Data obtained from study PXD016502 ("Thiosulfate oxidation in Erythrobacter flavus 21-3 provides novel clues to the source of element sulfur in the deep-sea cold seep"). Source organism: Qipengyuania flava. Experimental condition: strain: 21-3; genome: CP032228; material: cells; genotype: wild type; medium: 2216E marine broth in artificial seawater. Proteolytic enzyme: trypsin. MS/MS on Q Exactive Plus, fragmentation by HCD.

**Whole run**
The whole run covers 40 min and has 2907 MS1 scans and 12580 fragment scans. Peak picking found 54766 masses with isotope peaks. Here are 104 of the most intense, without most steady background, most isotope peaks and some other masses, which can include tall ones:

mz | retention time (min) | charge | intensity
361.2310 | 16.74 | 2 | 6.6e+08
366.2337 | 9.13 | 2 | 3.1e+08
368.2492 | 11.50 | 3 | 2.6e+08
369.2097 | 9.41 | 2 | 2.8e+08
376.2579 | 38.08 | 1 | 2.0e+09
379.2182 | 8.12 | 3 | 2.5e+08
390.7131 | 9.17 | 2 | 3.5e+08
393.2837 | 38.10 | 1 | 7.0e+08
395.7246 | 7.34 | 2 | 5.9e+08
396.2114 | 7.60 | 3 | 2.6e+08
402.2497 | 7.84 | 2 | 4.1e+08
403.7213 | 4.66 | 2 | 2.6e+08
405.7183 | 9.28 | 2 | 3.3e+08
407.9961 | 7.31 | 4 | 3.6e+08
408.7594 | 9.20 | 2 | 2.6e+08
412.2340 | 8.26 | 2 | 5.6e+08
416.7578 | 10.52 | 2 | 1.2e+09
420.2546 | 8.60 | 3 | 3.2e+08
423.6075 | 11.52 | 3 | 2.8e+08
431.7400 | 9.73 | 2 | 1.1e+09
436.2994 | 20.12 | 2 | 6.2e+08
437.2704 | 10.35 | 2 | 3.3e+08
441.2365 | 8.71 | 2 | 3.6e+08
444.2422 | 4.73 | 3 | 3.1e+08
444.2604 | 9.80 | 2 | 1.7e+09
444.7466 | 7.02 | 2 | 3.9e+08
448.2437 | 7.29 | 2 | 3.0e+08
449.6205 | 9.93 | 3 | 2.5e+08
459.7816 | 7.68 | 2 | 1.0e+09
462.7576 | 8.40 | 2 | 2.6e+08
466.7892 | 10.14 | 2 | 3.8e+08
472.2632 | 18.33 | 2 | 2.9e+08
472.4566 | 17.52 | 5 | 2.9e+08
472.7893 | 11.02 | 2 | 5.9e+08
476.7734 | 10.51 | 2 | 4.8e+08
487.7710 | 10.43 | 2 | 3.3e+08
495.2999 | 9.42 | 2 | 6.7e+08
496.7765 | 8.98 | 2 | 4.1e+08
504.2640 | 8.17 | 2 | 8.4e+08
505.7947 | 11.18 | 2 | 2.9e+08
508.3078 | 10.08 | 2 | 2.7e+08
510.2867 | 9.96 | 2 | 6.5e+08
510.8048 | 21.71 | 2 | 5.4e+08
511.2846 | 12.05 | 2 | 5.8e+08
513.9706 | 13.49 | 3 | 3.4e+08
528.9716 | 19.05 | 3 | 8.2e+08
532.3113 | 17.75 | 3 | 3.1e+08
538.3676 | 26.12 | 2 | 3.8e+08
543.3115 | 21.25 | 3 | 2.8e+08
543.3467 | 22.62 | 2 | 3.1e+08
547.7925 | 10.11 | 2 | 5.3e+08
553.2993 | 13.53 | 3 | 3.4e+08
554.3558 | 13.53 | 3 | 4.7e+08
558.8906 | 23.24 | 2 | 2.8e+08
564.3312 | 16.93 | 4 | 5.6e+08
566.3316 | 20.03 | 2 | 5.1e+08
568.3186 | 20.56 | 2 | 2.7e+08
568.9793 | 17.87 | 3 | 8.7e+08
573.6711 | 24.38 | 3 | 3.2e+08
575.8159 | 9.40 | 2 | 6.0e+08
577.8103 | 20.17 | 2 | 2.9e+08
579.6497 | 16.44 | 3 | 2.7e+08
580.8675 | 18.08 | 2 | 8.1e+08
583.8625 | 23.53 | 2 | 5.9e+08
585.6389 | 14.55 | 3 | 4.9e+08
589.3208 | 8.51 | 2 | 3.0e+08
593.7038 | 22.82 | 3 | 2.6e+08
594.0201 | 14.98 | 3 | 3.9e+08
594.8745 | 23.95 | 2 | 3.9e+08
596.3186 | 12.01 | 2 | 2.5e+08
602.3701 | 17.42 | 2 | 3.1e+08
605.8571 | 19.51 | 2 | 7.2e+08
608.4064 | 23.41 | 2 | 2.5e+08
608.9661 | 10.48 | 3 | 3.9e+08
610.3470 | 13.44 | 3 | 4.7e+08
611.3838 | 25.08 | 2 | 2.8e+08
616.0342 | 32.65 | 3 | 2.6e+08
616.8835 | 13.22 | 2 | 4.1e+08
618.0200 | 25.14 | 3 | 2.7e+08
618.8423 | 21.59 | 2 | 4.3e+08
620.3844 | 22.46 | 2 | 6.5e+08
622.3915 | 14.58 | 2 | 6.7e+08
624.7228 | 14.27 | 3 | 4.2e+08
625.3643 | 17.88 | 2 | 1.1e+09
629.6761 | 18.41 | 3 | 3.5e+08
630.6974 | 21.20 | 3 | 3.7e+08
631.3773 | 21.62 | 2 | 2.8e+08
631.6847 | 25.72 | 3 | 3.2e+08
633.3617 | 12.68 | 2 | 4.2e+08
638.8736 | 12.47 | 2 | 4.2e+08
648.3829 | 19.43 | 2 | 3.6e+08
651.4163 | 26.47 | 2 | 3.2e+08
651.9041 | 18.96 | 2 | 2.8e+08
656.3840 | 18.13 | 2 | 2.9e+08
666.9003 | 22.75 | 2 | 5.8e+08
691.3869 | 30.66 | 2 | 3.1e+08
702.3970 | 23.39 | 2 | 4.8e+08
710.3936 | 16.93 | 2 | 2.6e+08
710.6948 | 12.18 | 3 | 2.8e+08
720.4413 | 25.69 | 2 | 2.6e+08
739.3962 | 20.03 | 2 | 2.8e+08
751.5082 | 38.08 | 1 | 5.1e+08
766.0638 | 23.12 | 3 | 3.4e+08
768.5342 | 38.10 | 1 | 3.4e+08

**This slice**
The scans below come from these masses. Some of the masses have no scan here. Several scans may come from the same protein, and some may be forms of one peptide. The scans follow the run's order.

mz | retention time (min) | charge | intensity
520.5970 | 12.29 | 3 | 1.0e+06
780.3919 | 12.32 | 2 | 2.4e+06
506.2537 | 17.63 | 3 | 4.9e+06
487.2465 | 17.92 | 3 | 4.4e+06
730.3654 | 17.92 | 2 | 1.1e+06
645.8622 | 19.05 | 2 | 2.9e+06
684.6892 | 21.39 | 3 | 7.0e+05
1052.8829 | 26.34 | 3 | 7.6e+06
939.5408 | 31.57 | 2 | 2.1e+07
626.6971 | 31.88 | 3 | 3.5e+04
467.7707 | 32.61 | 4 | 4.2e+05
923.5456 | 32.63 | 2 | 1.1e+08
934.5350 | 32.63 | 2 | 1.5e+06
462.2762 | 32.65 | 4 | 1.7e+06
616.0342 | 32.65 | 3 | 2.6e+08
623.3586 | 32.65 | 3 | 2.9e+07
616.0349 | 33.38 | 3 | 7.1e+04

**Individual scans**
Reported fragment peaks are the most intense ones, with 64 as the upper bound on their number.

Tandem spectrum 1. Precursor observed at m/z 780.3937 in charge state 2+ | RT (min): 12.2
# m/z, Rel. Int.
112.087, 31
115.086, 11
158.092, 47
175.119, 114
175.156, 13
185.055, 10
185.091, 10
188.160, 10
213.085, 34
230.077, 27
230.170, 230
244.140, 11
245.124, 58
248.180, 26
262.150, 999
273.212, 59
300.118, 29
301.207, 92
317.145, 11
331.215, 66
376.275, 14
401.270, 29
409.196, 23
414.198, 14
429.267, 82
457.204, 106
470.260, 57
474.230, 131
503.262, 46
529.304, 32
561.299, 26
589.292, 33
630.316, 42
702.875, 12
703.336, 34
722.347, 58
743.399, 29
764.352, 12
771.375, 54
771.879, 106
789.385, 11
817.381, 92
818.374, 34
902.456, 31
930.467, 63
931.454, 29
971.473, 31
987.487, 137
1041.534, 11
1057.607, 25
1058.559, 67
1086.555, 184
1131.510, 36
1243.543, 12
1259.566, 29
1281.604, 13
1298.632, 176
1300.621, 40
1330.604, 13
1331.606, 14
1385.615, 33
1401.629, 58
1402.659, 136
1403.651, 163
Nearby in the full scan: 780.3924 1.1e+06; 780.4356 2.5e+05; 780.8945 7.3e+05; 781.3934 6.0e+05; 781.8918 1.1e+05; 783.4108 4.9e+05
Assigned peaks: [(175.119, "y1+ +R"), (262.150, "y2+ +S"), (474.230, "y4+ +PD"), (630.316, "y6+ +GV"), (743.399, "y7+ +L"), (971.473, "y9+ +NN"), (1131.510, "y10+ +C[Carbamidomethyl]"), (1259.566, "y11+ +Q"), (301.207, "b1+ +[TMT6plex]-A"), (429.267, "b2+ +Q"), (589.292, "b3+ +C[Carbamidomethyl]"), (703.336, "b4+ +N"), (817.381, "b5+ +N"), (930.467, "b6+ +L"), (987.487, "b7+ +G"), (1086.555, "b8+ +V"), (1298.632, "b10+ +PD"), (158.092, "y1-NH3+"), (244.140, "y2-H2O+"), (245.124, "y2-NH3+"), (457.204, "y4-NH3+"), (1281.604, "b10-NH3+"), (273.212, "a1+"), (401.270, "a2+"), (561.299, "a3+"), (789.385, "a5+"), (1058.559, "a8+"), (771.375, "precursor-H2O++"), (771.879, "precursor-NH3++"), (185.091, "int. PD-CO"), (213.085, "int. PD"), (300.118, "int. PDS"), (112.087, "immonium R-NH3"), (230.170, "intact tag")]
Match: [TMT6plex]-AQC[Carbamidomethyl]NNLGVPDSR
Certainty: 0.99

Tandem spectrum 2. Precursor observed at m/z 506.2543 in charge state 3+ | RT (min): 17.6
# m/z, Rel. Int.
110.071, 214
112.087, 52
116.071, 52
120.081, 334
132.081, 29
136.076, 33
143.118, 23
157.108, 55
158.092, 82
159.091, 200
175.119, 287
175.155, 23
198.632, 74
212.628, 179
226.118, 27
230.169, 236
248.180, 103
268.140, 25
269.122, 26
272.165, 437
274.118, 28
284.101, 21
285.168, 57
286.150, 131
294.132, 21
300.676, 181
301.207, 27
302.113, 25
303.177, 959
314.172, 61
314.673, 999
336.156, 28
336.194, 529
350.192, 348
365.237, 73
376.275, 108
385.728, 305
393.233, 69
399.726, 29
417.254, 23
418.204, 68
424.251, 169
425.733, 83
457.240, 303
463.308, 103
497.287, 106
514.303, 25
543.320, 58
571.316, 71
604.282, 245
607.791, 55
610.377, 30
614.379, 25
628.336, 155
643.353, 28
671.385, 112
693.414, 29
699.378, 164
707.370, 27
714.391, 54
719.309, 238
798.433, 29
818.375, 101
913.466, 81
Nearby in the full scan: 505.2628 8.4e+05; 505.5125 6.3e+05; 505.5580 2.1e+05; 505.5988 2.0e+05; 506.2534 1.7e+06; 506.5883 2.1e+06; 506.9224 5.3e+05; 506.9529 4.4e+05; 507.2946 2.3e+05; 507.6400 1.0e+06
Assigned peaks: [(175.119, "y1+ +R"), (303.177, "y2+ +Q"), (418.204, "y3+ +D"), (604.282, "y4+ +W"), (719.309, "y5+ +D"), (818.375, "y6+ +V"), (424.251, "b1+ +[TMT6plex]-H[Carbamidomethyl]"), (212.628, "b1++"), (571.316, "b2+ +F"), (628.336, "b3+ +G"), (314.673, "b3++"), (699.378, "b4+ +A"), (350.192, "b4++"), (399.726, "b5++ +V"), (913.466, "b6+ +D"), (457.240, "b6++"), (607.791, "b8++ +WD"), (157.108, "y1-H2O+"), (158.092, "y1-NH3+"), (285.168, "y2-H2O+"), (286.150, "y2-NH3+"), (294.132, "y4-NH3++"), (543.320, "a2+"), (671.385, "a4+"), (274.118, "int. DW-CO"), (302.113, "int. DW"), (110.071, "immonium H"), (112.087, "immonium R-NH3"), (120.081, "immonium F"), (159.091, "immonium W"), (230.169, "intact tag")]
Match: [TMT6plex]-H[Carbamidomethyl]FGAVDWDQR
Certainty: 0.90

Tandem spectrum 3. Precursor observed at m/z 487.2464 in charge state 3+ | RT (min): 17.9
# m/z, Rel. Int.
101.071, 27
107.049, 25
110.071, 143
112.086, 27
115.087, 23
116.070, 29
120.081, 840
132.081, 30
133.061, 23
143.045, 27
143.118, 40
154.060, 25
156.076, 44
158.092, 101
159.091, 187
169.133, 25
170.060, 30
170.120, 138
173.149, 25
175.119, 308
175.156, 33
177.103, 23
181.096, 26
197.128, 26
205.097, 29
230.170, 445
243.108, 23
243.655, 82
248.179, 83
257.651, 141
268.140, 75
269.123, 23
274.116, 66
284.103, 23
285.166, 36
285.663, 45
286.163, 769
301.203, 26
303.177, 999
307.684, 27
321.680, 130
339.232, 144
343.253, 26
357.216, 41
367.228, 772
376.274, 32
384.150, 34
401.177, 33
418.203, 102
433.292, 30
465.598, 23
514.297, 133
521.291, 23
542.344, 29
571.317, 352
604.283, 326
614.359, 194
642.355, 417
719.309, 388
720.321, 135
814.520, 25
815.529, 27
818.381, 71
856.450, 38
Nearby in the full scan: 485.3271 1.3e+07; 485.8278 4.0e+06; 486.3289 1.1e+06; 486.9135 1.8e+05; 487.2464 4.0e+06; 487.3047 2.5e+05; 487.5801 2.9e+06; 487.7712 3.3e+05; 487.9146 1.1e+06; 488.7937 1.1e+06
Against scan 2, the neutral mass is about 57.02 Da lighter. Shared peaks include scan 2's y1+, y2+, y3+, y4+, y5+ and y6+. Moved by the same mass, divided by the ion's charge: scan 2's b1+ to 367.228, b2+ to 514.297, b3+ to 571.317, b3++ to 286.163, b4+ to 642.355.
Assigned peaks: [(175.119, "y1+ +R"), (303.177, "y2+ +Q"), (418.203, "y3+ +D"), (604.283, "y4+ +W"), (719.309, "y5+ +D"), (818.381, "y6+ +V"), (367.228, "b1+ +[TMT6plex]-H"), (514.297, "b2+ +F"), (257.651, "b2++"), (571.317, "b3+ +G"), (286.163, "b3++"), (642.355, "b4+ +A"), (321.680, "b4++"), (856.450, "b6+ +VD"), (158.092, "y1-NH3+"), (285.166, "y2-H2O+"), (401.177, "y3-NH3+"), (339.232, "a1+"), (614.359, "a4+"), (177.103, "int. FG-CO"), (205.097, "int. FG"), (101.071, "immonium Q"), (110.071, "immonium H"), (112.086, "immonium R-NH3"), (120.081, "immonium F"), (159.091, "immonium W"), (230.170, "intact tag")]
Match: [TMT6plex]-HFGAVDWDQR
Certainty: 0.99

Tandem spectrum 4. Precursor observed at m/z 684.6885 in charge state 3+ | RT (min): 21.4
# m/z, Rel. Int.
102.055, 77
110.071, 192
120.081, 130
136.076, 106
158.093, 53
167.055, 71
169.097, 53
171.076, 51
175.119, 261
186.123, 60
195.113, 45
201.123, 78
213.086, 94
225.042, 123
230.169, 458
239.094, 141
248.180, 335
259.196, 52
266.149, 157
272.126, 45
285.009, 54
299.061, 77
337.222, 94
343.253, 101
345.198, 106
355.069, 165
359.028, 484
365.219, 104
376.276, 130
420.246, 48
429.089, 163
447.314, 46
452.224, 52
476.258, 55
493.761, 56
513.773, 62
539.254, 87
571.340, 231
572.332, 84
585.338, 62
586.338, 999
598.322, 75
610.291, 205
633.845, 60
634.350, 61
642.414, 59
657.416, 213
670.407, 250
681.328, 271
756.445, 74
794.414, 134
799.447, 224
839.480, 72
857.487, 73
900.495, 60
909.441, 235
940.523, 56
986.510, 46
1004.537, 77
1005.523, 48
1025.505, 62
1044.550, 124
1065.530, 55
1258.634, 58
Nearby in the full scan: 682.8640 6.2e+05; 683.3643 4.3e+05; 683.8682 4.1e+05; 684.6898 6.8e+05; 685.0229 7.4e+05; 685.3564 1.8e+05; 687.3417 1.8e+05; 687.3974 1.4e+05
Assigned peaks: [(175.119, "y1+ +R"), (452.224, "y3+ +YN"), (539.254, "y4+ +S"), (610.291, "y5+ +A"), (681.328, "y6+ +A"), (794.414, "y7+ +I"), (909.441, "y8+ +D"), (1065.530, "y10+ +GV"), (571.340, "b4+"), (670.407, "b5+ +V"), (799.447, "b6+ +E"), (900.495, "b7+ +T"), (1044.550, "b9+ +SG"), (1258.634, "b11+ +VD"), (158.093, "y1-NH3+"), (642.414, "a5+"), (102.055, "immonium E"), (136.076, "immonium Y"), (230.169, "intact tag")]
Match: [TMT6plex]-NIGGVETSGVDIAASYNR
Certainty: 0.98

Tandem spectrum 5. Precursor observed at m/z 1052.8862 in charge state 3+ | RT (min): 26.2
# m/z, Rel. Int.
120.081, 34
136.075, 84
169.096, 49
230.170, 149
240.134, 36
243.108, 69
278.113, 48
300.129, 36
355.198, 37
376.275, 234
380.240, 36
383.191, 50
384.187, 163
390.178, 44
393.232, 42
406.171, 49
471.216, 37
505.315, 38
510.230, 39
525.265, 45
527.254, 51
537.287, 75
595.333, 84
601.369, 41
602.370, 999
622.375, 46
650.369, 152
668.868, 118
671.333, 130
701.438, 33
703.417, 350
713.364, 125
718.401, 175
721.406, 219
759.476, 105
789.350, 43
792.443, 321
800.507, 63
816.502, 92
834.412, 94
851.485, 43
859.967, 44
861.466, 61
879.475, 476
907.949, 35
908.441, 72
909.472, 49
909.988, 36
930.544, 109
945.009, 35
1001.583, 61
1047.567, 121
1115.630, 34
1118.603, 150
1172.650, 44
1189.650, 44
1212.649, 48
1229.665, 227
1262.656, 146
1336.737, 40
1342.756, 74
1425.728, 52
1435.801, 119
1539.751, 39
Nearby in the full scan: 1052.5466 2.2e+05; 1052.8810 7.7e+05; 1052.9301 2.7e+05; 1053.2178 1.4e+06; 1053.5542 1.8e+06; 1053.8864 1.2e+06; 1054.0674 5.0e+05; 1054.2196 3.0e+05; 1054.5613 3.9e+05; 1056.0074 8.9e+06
Assigned peaks: no ion series assigned
Match: unassigned

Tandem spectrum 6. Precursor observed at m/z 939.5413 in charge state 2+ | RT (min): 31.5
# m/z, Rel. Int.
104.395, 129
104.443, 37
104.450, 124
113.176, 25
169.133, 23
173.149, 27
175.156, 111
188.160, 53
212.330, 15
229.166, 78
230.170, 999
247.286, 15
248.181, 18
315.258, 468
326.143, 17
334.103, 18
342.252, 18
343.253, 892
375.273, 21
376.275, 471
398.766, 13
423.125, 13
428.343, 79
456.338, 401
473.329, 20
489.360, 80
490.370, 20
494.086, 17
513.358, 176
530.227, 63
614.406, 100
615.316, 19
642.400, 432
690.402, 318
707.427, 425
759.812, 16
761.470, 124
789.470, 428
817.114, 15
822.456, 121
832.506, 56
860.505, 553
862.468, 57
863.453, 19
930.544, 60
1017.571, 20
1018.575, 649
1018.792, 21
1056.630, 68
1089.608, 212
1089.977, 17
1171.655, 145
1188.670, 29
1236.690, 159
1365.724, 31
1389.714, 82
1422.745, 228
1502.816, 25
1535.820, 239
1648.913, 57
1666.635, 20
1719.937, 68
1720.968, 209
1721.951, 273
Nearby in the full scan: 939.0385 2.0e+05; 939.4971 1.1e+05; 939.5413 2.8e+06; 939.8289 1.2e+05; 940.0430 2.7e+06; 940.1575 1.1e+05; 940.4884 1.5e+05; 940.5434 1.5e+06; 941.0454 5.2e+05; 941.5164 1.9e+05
Assigned peaks: [(376.275, "y1+ +K[TMT6plex]"), (489.360, "y2+ +I"), (707.427, "y3+ +W[Dioxidation]"), (822.456, "y4+ +D"), (1018.575, "y6+ +PV"), (1089.608, "y7+ +A"), (1236.690, "y8+ +F"), (1365.724, "y9+ +E"), (1422.745, "y10+ +G"), (1535.820, "y11+ +I"), (343.253, "b1+ +[TMT6plex]-I"), (456.338, "b2+ +I"), (513.358, "b3+ +G"), (642.400, "b4+ +E"), (789.470, "b5+ +F"), (860.505, "b6+ +A"), (1056.630, "b8+ +PV"), (1171.655, "b9+ +D"), (1389.714, "b10+ +W[Dioxidation]"), (1502.816, "b11+ +I"), (690.402, "y3-NH3+"), (315.258, "a1+"), (428.343, "a2+"), (614.406, "a4+"), (761.470, "a5+"), (832.506, "a6+"), (930.544, "precursor-H2O++"), (334.103, "int. DW[Dioxidation]"), (530.227, "int. PVDW[Dioxidation]"), (230.170, "intact tag")]
Match: [TMT6plex]-IIGEFAPVDW[Dioxidation]IK[TMT6plex]
Certainty: 0.90

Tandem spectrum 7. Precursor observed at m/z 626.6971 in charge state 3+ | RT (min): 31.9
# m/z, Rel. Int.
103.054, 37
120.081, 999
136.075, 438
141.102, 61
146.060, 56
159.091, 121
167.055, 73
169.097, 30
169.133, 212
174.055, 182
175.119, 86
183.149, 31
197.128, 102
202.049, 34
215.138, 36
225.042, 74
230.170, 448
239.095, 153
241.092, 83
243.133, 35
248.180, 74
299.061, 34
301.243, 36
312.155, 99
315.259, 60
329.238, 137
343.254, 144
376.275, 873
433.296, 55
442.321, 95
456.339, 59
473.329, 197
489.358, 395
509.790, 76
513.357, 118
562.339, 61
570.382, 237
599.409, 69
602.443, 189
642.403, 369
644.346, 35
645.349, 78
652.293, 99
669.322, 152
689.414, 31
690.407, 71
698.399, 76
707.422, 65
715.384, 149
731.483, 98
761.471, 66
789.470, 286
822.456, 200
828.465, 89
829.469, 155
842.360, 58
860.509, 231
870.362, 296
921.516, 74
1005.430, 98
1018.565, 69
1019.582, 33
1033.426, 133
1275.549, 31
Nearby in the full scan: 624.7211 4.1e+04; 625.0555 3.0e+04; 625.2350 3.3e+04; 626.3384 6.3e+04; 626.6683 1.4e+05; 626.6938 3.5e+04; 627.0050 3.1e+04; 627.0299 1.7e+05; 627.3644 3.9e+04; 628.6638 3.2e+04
Same neutral mass as scan 6, in a different charge state and at about the same time. Shared peaks include that scan's b4+, b5+, b6+, y1+, y2+, y3+, y4+ and y6+.
Assigned peaks: [(376.275, "y1+ +K[TMT6plex]"), (489.358, "y2+ +I"), (707.422, "y3+ +W[Dioxidation]"), (822.456, "y4+ +D"), (921.516, "y5+ +V"), (1018.565, "y6+ +P"), (509.790, "y6++"), (343.254, "b1+ +[TMT6plex]-I"), (456.339, "b2+ +I"), (513.357, "b3+ +G"), (642.403, "b4+ +E"), (789.470, "b5+ +F"), (860.509, "b6+ +A"), (689.414, "y3-H2O+"), (690.407, "y3-NH3+"), (315.259, "a1+"), (761.471, "a5+"), (141.102, "int. AP-CO"), (169.097, "int. AP"), (169.133, "int. PV-CO"), (197.128, "int. PV"), (312.155, "int. PVD"), (120.081, "immonium F"), (159.091, "immonium W"), (230.170, "intact tag")]
Match: [TMT6plex]-IIGEFAPVDW[Dioxidation]IK[TMT6plex]
Certainty: 0.90

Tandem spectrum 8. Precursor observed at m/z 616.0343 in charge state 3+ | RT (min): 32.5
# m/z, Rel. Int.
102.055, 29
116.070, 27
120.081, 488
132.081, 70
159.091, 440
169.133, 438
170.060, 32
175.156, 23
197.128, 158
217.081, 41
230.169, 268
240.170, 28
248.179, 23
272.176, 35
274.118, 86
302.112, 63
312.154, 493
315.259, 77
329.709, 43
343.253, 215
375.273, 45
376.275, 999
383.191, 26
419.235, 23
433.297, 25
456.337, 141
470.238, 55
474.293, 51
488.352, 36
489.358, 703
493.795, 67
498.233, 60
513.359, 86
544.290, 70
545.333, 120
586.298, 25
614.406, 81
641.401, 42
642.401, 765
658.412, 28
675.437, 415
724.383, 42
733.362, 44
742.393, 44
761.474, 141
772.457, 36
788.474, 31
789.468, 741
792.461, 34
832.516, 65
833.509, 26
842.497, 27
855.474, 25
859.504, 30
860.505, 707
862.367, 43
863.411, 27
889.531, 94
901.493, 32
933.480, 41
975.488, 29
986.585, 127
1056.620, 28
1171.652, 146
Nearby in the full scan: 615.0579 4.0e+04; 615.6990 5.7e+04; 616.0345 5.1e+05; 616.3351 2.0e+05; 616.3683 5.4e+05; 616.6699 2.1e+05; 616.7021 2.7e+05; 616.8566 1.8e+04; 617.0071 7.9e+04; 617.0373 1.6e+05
Against scan 6, the neutral mass is about 31.99 Da lighter. Recurring here: that scan's b3+, b4+, b5+, b6+, b8+, b9+, y1+ and y2+. Shifted by that mass: that scan's y3+ to 675.437, y6+ to 986.585.
Assigned peaks: [(376.275, "y1+ +K[TMT6plex]"), (489.358, "y2+ +I"), (675.437, "y3+ +W"), (889.531, "y5+ +VD"), (986.585, "y6+ +P"), (493.795, "y6++"), (343.253, "b1+ +[TMT6plex]-I"), (456.337, "b2+ +I"), (513.359, "b3+ +G"), (642.401, "b4+ +E"), (789.468, "b5+ +F"), (860.505, "b6+ +A"), (1056.620, "b8+ +PV"), (1171.652, "b9+ +D"), (658.412, "y3-NH3+"), (329.709, "y3-NH3++"), (772.457, "y4-H2O+"), (842.497, "b6-H2O+"), (315.259, "a1+"), (614.406, "a4+"), (761.474, "a5+"), (832.516, "a6+"), (169.133, "int. PV-CO"), (197.128, "int. PV"), (274.118, "int. DW-CO"), (302.112, "int. DW"), (312.154, "int. PVD"), (383.191, "int. APVD"), (498.233, "int. PVDW"), (102.055, "immonium E"), (120.081, "immonium F"), (159.091, "immonium W"), (230.169, "intact tag")]
Match: [TMT6plex]-IIGEFAPVDWIK[TMT6plex]
Certainty: 0.99

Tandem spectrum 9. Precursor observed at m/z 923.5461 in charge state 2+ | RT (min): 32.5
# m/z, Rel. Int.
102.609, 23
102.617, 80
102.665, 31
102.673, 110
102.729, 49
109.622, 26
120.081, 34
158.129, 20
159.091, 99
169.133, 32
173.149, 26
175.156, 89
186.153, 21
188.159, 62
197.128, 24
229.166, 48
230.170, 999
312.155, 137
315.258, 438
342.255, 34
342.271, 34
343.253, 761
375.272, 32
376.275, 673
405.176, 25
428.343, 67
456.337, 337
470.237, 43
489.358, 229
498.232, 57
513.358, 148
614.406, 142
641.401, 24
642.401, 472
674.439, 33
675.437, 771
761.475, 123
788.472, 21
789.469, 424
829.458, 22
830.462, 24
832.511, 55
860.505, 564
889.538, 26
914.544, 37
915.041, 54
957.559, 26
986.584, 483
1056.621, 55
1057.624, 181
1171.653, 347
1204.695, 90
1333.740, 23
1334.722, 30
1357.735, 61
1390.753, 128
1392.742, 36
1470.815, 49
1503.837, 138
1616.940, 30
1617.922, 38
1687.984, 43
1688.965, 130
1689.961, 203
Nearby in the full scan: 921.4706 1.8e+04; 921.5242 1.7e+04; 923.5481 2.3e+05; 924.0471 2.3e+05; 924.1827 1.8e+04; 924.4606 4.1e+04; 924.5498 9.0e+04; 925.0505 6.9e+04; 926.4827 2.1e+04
Same neutral mass as scan 8, at another charge and at about the same time. Recurring here: that scan's b6+, b8+, b9+, y1+, y2+, y3+, y5+ and y6+.
Assigned peaks: [(376.275, "y1+ +K[TMT6plex]"), (489.358, "y2+ +I"), (675.437, "y3+ +W"), (889.538, "y5+ +VD"), (986.584, "y6+ +P"), (1057.624, "y7+ +A"), (1204.695, "y8+ +F"), (1333.740, "y9+ +E"), (1390.753, "y10+ +G"), (1503.837, "y11+ +I"), (343.253, "b1+ +[TMT6plex]-I"), (456.337, "b2+ +I"), (513.358, "b3+ +G"), (642.401, "b4+ +E"), (789.469, "b5+ +F"), (860.505, "b6+ +A"), (957.559, "b7+ +P"), (1056.621, "b8+ +V"), (1171.653, "b9+ +D"), (1357.735, "b10+ +W"), (1470.815, "b11+ +I"), (315.258, "a1+"), (428.343, "a2+"), (614.406, "a4+"), (761.475, "a5+"), (832.511, "a6+"), (914.544, "precursor-H2O++"), (169.133, "int. PV-CO"), (197.128, "int. PV"), (312.155, "int. PVD"), (405.176, "int. GEFA"), (498.232, "int. PVDW"), (120.081, "immonium F"), (159.091, "immonium W"), (230.170, "intact tag"), (915.041, "precursor-H2O++ isotope")]
Match: [TMT6plex]-IIGEFAPVDWIK[TMT6plex]
Certainty: 0.99

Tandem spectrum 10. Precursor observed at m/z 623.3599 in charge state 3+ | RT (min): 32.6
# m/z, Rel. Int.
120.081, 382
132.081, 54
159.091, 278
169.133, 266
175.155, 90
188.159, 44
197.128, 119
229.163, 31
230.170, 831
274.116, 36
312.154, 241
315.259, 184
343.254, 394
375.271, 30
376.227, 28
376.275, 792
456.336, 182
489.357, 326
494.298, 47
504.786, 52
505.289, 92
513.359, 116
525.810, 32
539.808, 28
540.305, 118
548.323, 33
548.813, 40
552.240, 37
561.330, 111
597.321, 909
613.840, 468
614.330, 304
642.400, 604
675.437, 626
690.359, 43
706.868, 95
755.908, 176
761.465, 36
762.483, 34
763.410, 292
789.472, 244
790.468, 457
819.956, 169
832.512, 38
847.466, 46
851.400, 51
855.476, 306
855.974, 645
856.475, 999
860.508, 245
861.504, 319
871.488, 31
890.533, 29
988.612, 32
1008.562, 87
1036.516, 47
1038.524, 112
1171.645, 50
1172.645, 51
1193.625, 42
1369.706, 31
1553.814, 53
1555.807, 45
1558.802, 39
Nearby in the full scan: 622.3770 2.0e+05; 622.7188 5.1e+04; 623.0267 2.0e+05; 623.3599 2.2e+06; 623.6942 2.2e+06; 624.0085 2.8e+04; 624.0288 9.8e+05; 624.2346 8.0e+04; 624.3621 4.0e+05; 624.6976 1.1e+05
Against scan 8, the neutral mass is about 21.98 Da heavier. Shared peaks include scan 8's b2+, b3+, b4+, b5+, b6+, y1+, y2+ and y3+. Shifted by that mass, divided by the ion's charge: scan 8's b9+ to 1193.625, y6+ to 1008.562, y6++ to 504.786.
Assigned peaks: [(376.275, "y1+ +K[TMT6plex]"), (489.357, "y2+ +I"), (675.437, "y3+ +W"), (1008.562, "y6+ +PVD[Cation:Na]"), (504.786, "y6++"), (540.305, "y7++ +A"), (613.840, "y8++ +F"), (706.868, "y10++ +GE"), (763.410, "y11++ +I"), (343.254, "b1+ +[TMT6plex]-I"), (456.336, "b2+ +I"), (513.359, "b3+ +G"), (642.400, "b4+ +E"), (789.472, "b5+ +F"), (860.508, "b6+ +A"), (1193.625, "b9+ +PVD[Cation:Na]"), (315.259, "a1+"), (832.512, "a6+"), (169.133, "int. PV-CO"), (197.128, "int. PV"), (120.081, "immonium F"), (159.091, "immonium W"), (230.170, "intact tag")]
Match: [TMT6plex]-IIGEFAPVDWIK[TMT6plex] + a sodium ion in place of a proton (+21.982 Da) (site open)
Certainty: 0.90

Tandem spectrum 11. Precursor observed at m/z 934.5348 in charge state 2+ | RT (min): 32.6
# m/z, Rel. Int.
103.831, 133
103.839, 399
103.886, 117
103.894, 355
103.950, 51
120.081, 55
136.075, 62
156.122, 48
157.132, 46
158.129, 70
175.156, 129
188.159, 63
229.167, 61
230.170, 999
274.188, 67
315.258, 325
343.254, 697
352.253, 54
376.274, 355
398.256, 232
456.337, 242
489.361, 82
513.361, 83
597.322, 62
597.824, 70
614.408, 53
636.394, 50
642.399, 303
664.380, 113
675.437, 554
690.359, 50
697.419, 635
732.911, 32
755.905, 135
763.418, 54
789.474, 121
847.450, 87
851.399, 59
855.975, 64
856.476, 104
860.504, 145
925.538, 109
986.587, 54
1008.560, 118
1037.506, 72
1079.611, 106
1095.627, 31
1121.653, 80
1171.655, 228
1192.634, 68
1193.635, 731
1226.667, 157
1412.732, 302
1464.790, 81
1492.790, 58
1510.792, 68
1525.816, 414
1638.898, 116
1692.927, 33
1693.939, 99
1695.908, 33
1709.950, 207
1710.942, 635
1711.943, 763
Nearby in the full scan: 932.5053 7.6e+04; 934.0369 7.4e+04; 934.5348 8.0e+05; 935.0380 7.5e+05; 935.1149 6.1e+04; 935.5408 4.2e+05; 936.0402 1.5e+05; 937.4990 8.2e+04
Same neutral mass as scan 10, in a different charge state and at about the same time. The peaks in common include scan 10's b5+, b6+, b9+, y1+, y2+, y3+, y6+ and y11++.
Assigned peaks: [(376.274, "y1+ +K[TMT6plex]"), (489.361, "y2+ +I"), (675.437, "y3+ +W"), (1008.560, "y6+ +PVD[Cation:Na]"), (1079.611, "y7+ +A"), (1226.667, "y8+ +F"), (1412.732, "y10+ +GE"), (1525.816, "y11+ +I"), (763.418, "y11++"), (343.254, "b1+ +[TMT6plex]-I"), (456.337, "b2+ +I"), (513.361, "b3+ +G"), (642.399, "b4+ +E"), (789.474, "b5+ +F"), (860.504, "b6+ +A"), (1193.635, "b9+ +PVD[Cation:Na]"), (1492.790, "b11+ +WI"), (315.258, "a1+"), (614.408, "a4+"), (925.538, "precursor-H2O++"), (120.081, "immonium F"), (230.170, "intact tag")]
Match: [TMT6plex]-IIGEFAPVDWIK[TMT6plex], carrying a sodium ion in place of a proton (+21.982 Da) at an undetermined site
Certainty: 0.90

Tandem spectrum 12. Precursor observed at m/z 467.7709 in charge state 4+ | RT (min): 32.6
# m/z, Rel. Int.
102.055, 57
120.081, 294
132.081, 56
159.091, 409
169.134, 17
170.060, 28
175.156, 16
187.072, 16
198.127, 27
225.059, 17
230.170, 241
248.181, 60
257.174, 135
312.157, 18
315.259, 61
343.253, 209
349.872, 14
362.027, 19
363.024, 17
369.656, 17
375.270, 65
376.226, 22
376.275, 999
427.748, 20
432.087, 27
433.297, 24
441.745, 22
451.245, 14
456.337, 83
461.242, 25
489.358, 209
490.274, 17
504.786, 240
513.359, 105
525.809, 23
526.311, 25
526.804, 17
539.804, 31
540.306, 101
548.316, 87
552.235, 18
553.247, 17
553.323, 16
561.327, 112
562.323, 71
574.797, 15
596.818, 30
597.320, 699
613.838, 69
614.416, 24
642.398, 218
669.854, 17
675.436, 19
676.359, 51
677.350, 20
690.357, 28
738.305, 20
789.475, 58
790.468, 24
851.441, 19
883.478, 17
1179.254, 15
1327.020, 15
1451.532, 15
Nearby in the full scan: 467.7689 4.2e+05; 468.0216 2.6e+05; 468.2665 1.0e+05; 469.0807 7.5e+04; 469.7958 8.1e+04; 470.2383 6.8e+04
The same neutral mass as scan 11, at another charge and at about the same time. Recurring here: that scan's b1+, b2+, b3+, b4+, b5+, y1+, y2+ and y3+.
Assigned peaks: [(376.275, "y1+ +K[TMT6plex]"), (489.358, "y2+ +I"), (675.436, "y3+ +W"), (504.786, "y6++ +PVD[Cation:Na]"), (540.306, "y7++ +A"), (613.838, "y8++ +F"), (343.253, "b1+ +[TMT6plex]-I"), (456.337, "b2+ +I"), (513.359, "b3+ +G"), (642.398, "b4+ +E"), (789.475, "b5+ +F"), (315.259, "a1+"), (187.072, "int. GE"), (102.055, "immonium E"), (120.081, "immonium F"), (159.091, "immonium W"), (230.170, "intact tag")]
Match: [TMT6plex]-IIGEFAPVDWIK[TMT6plex] with a sodium ion in place of a proton (+21.982 Da) (unlocalised)
Certainty: 0.90

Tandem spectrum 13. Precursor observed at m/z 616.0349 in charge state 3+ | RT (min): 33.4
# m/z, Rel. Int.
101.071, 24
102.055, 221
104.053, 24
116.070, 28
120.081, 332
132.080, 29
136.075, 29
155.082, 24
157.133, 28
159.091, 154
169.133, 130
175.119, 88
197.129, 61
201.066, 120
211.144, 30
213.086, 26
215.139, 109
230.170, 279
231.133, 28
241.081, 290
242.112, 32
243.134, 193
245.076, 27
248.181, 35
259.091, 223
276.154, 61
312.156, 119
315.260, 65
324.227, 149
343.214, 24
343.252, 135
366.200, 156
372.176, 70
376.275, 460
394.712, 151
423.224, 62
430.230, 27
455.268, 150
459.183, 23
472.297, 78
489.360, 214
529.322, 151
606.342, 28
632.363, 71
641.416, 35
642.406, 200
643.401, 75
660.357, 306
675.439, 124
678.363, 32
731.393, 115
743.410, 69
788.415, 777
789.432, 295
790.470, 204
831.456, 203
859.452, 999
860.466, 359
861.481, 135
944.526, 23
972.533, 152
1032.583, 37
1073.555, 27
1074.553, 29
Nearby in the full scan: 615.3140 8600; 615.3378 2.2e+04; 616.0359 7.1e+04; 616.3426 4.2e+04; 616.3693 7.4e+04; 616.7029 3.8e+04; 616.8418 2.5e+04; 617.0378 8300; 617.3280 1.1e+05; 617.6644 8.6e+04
The same precursor as scan 8. Recurring here: scan 8's b1+, b4+, y1+, y2+ and y3+.
Assigned peaks: [(376.275, "y1+ +K[TMT6plex]"), (489.360, "y2+ +I"), (675.439, "y3+ +W"), (790.470, "y4+ +D"), (529.322, "y7++ +APV"), (343.252, "b1+ +[TMT6plex]-I"), (642.406, "b4+ +IGE"), (743.410, "y11-H2O++"), (315.260, "a1+"), (312.156, "int. PVD"), (102.055, "immonium E"), (120.081, "immonium F"), (159.091, "immonium W"), (230.170, "intact tag")]
Match: [TMT6plex]-IIGEFAPVDWIK[TMT6plex]
Certainty: 0.99

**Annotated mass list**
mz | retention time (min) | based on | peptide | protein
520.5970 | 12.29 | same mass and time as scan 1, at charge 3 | [TMT6plex]-AQC[Carbamidomethyl]NNLGVPDSR | TonB-dependent receptor (A0A5P6NAG9)
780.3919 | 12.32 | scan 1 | [TMT6plex]-AQC[Carbamidomethyl]NNLGVPDSR | TonB-dependent receptor (A0A5P6NAG9)
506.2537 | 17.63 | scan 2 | [TMT6plex]-H[Carbamidomethyl]FGAVDWDQR | TonB-dependent receptor (A0A5P6NAG9)
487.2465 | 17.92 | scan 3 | [TMT6plex]-HFGAVDWDQR | TonB-dependent receptor (A0A5P6NAG9)
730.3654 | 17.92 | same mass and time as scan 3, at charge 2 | [TMT6plex]-HFGAVDWDQR | TonB-dependent receptor (A0A5P6NAG9)
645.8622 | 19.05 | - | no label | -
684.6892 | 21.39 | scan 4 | [TMT6plex]-NIGGVETSGVDIAASYNR | TonB-dependent receptor (A0A5P6NAG9)
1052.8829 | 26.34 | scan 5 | no label | -
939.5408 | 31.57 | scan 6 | [TMT6plex]-IIGEFAPVDW[Dioxidation]IK[TMT6plex] | TonB-dependent receptor (A0A5P6NAG9)
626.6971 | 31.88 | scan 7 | [TMT6plex]-IIGEFAPVDW[Dioxidation]IK[TMT6plex] | TonB-dependent receptor (A0A5P6NAG9)
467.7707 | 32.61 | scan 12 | [TMT6plex]-IIGEFAPVDWIK[TMT6plex] plus a sodium ion in place of a proton (+21.982 Da), site not determined | TonB-dependent receptor (A0A5P6NAG9)
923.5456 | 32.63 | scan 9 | [TMT6plex]-IIGEFAPVDWIK[TMT6plex] | TonB-dependent receptor (A0A5P6NAG9)
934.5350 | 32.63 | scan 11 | [TMT6plex]-IIGEFAPVDWIK[TMT6plex] plus a sodium ion in place of a proton (+21.982 Da), site not determined | TonB-dependent receptor (A0A5P6NAG9)
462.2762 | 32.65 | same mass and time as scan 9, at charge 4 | [TMT6plex]-IIGEFAPVDWIK[TMT6plex] | TonB-dependent receptor (A0A5P6NAG9)
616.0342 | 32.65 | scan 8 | [TMT6plex]-IIGEFAPVDWIK[TMT6plex] | TonB-dependent receptor (A0A5P6NAG9)
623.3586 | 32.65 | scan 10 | [TMT6plex]-IIGEFAPVDWIK[TMT6plex] with a sodium ion in place of a proton (+21.982 Da) (unlocalised) | TonB-dependent receptor (A0A5P6NAG9)
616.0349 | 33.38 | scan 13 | [TMT6plex]-IIGEFAPVDWIK[TMT6plex] | TonB-dependent receptor (A0A5P6NAG9)

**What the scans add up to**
- Scans 1, 2, 3, 4, 6, 7, 8, 9, 10, 11, 12 and 13: 4 peptides of TonB-dependent receptor (D0Y83_06860, A0A5P6NAG9, Qipengyuania flava). These scans cover residues 703-714, 756-767, 872-889 and 962-971 of its 1053 residues.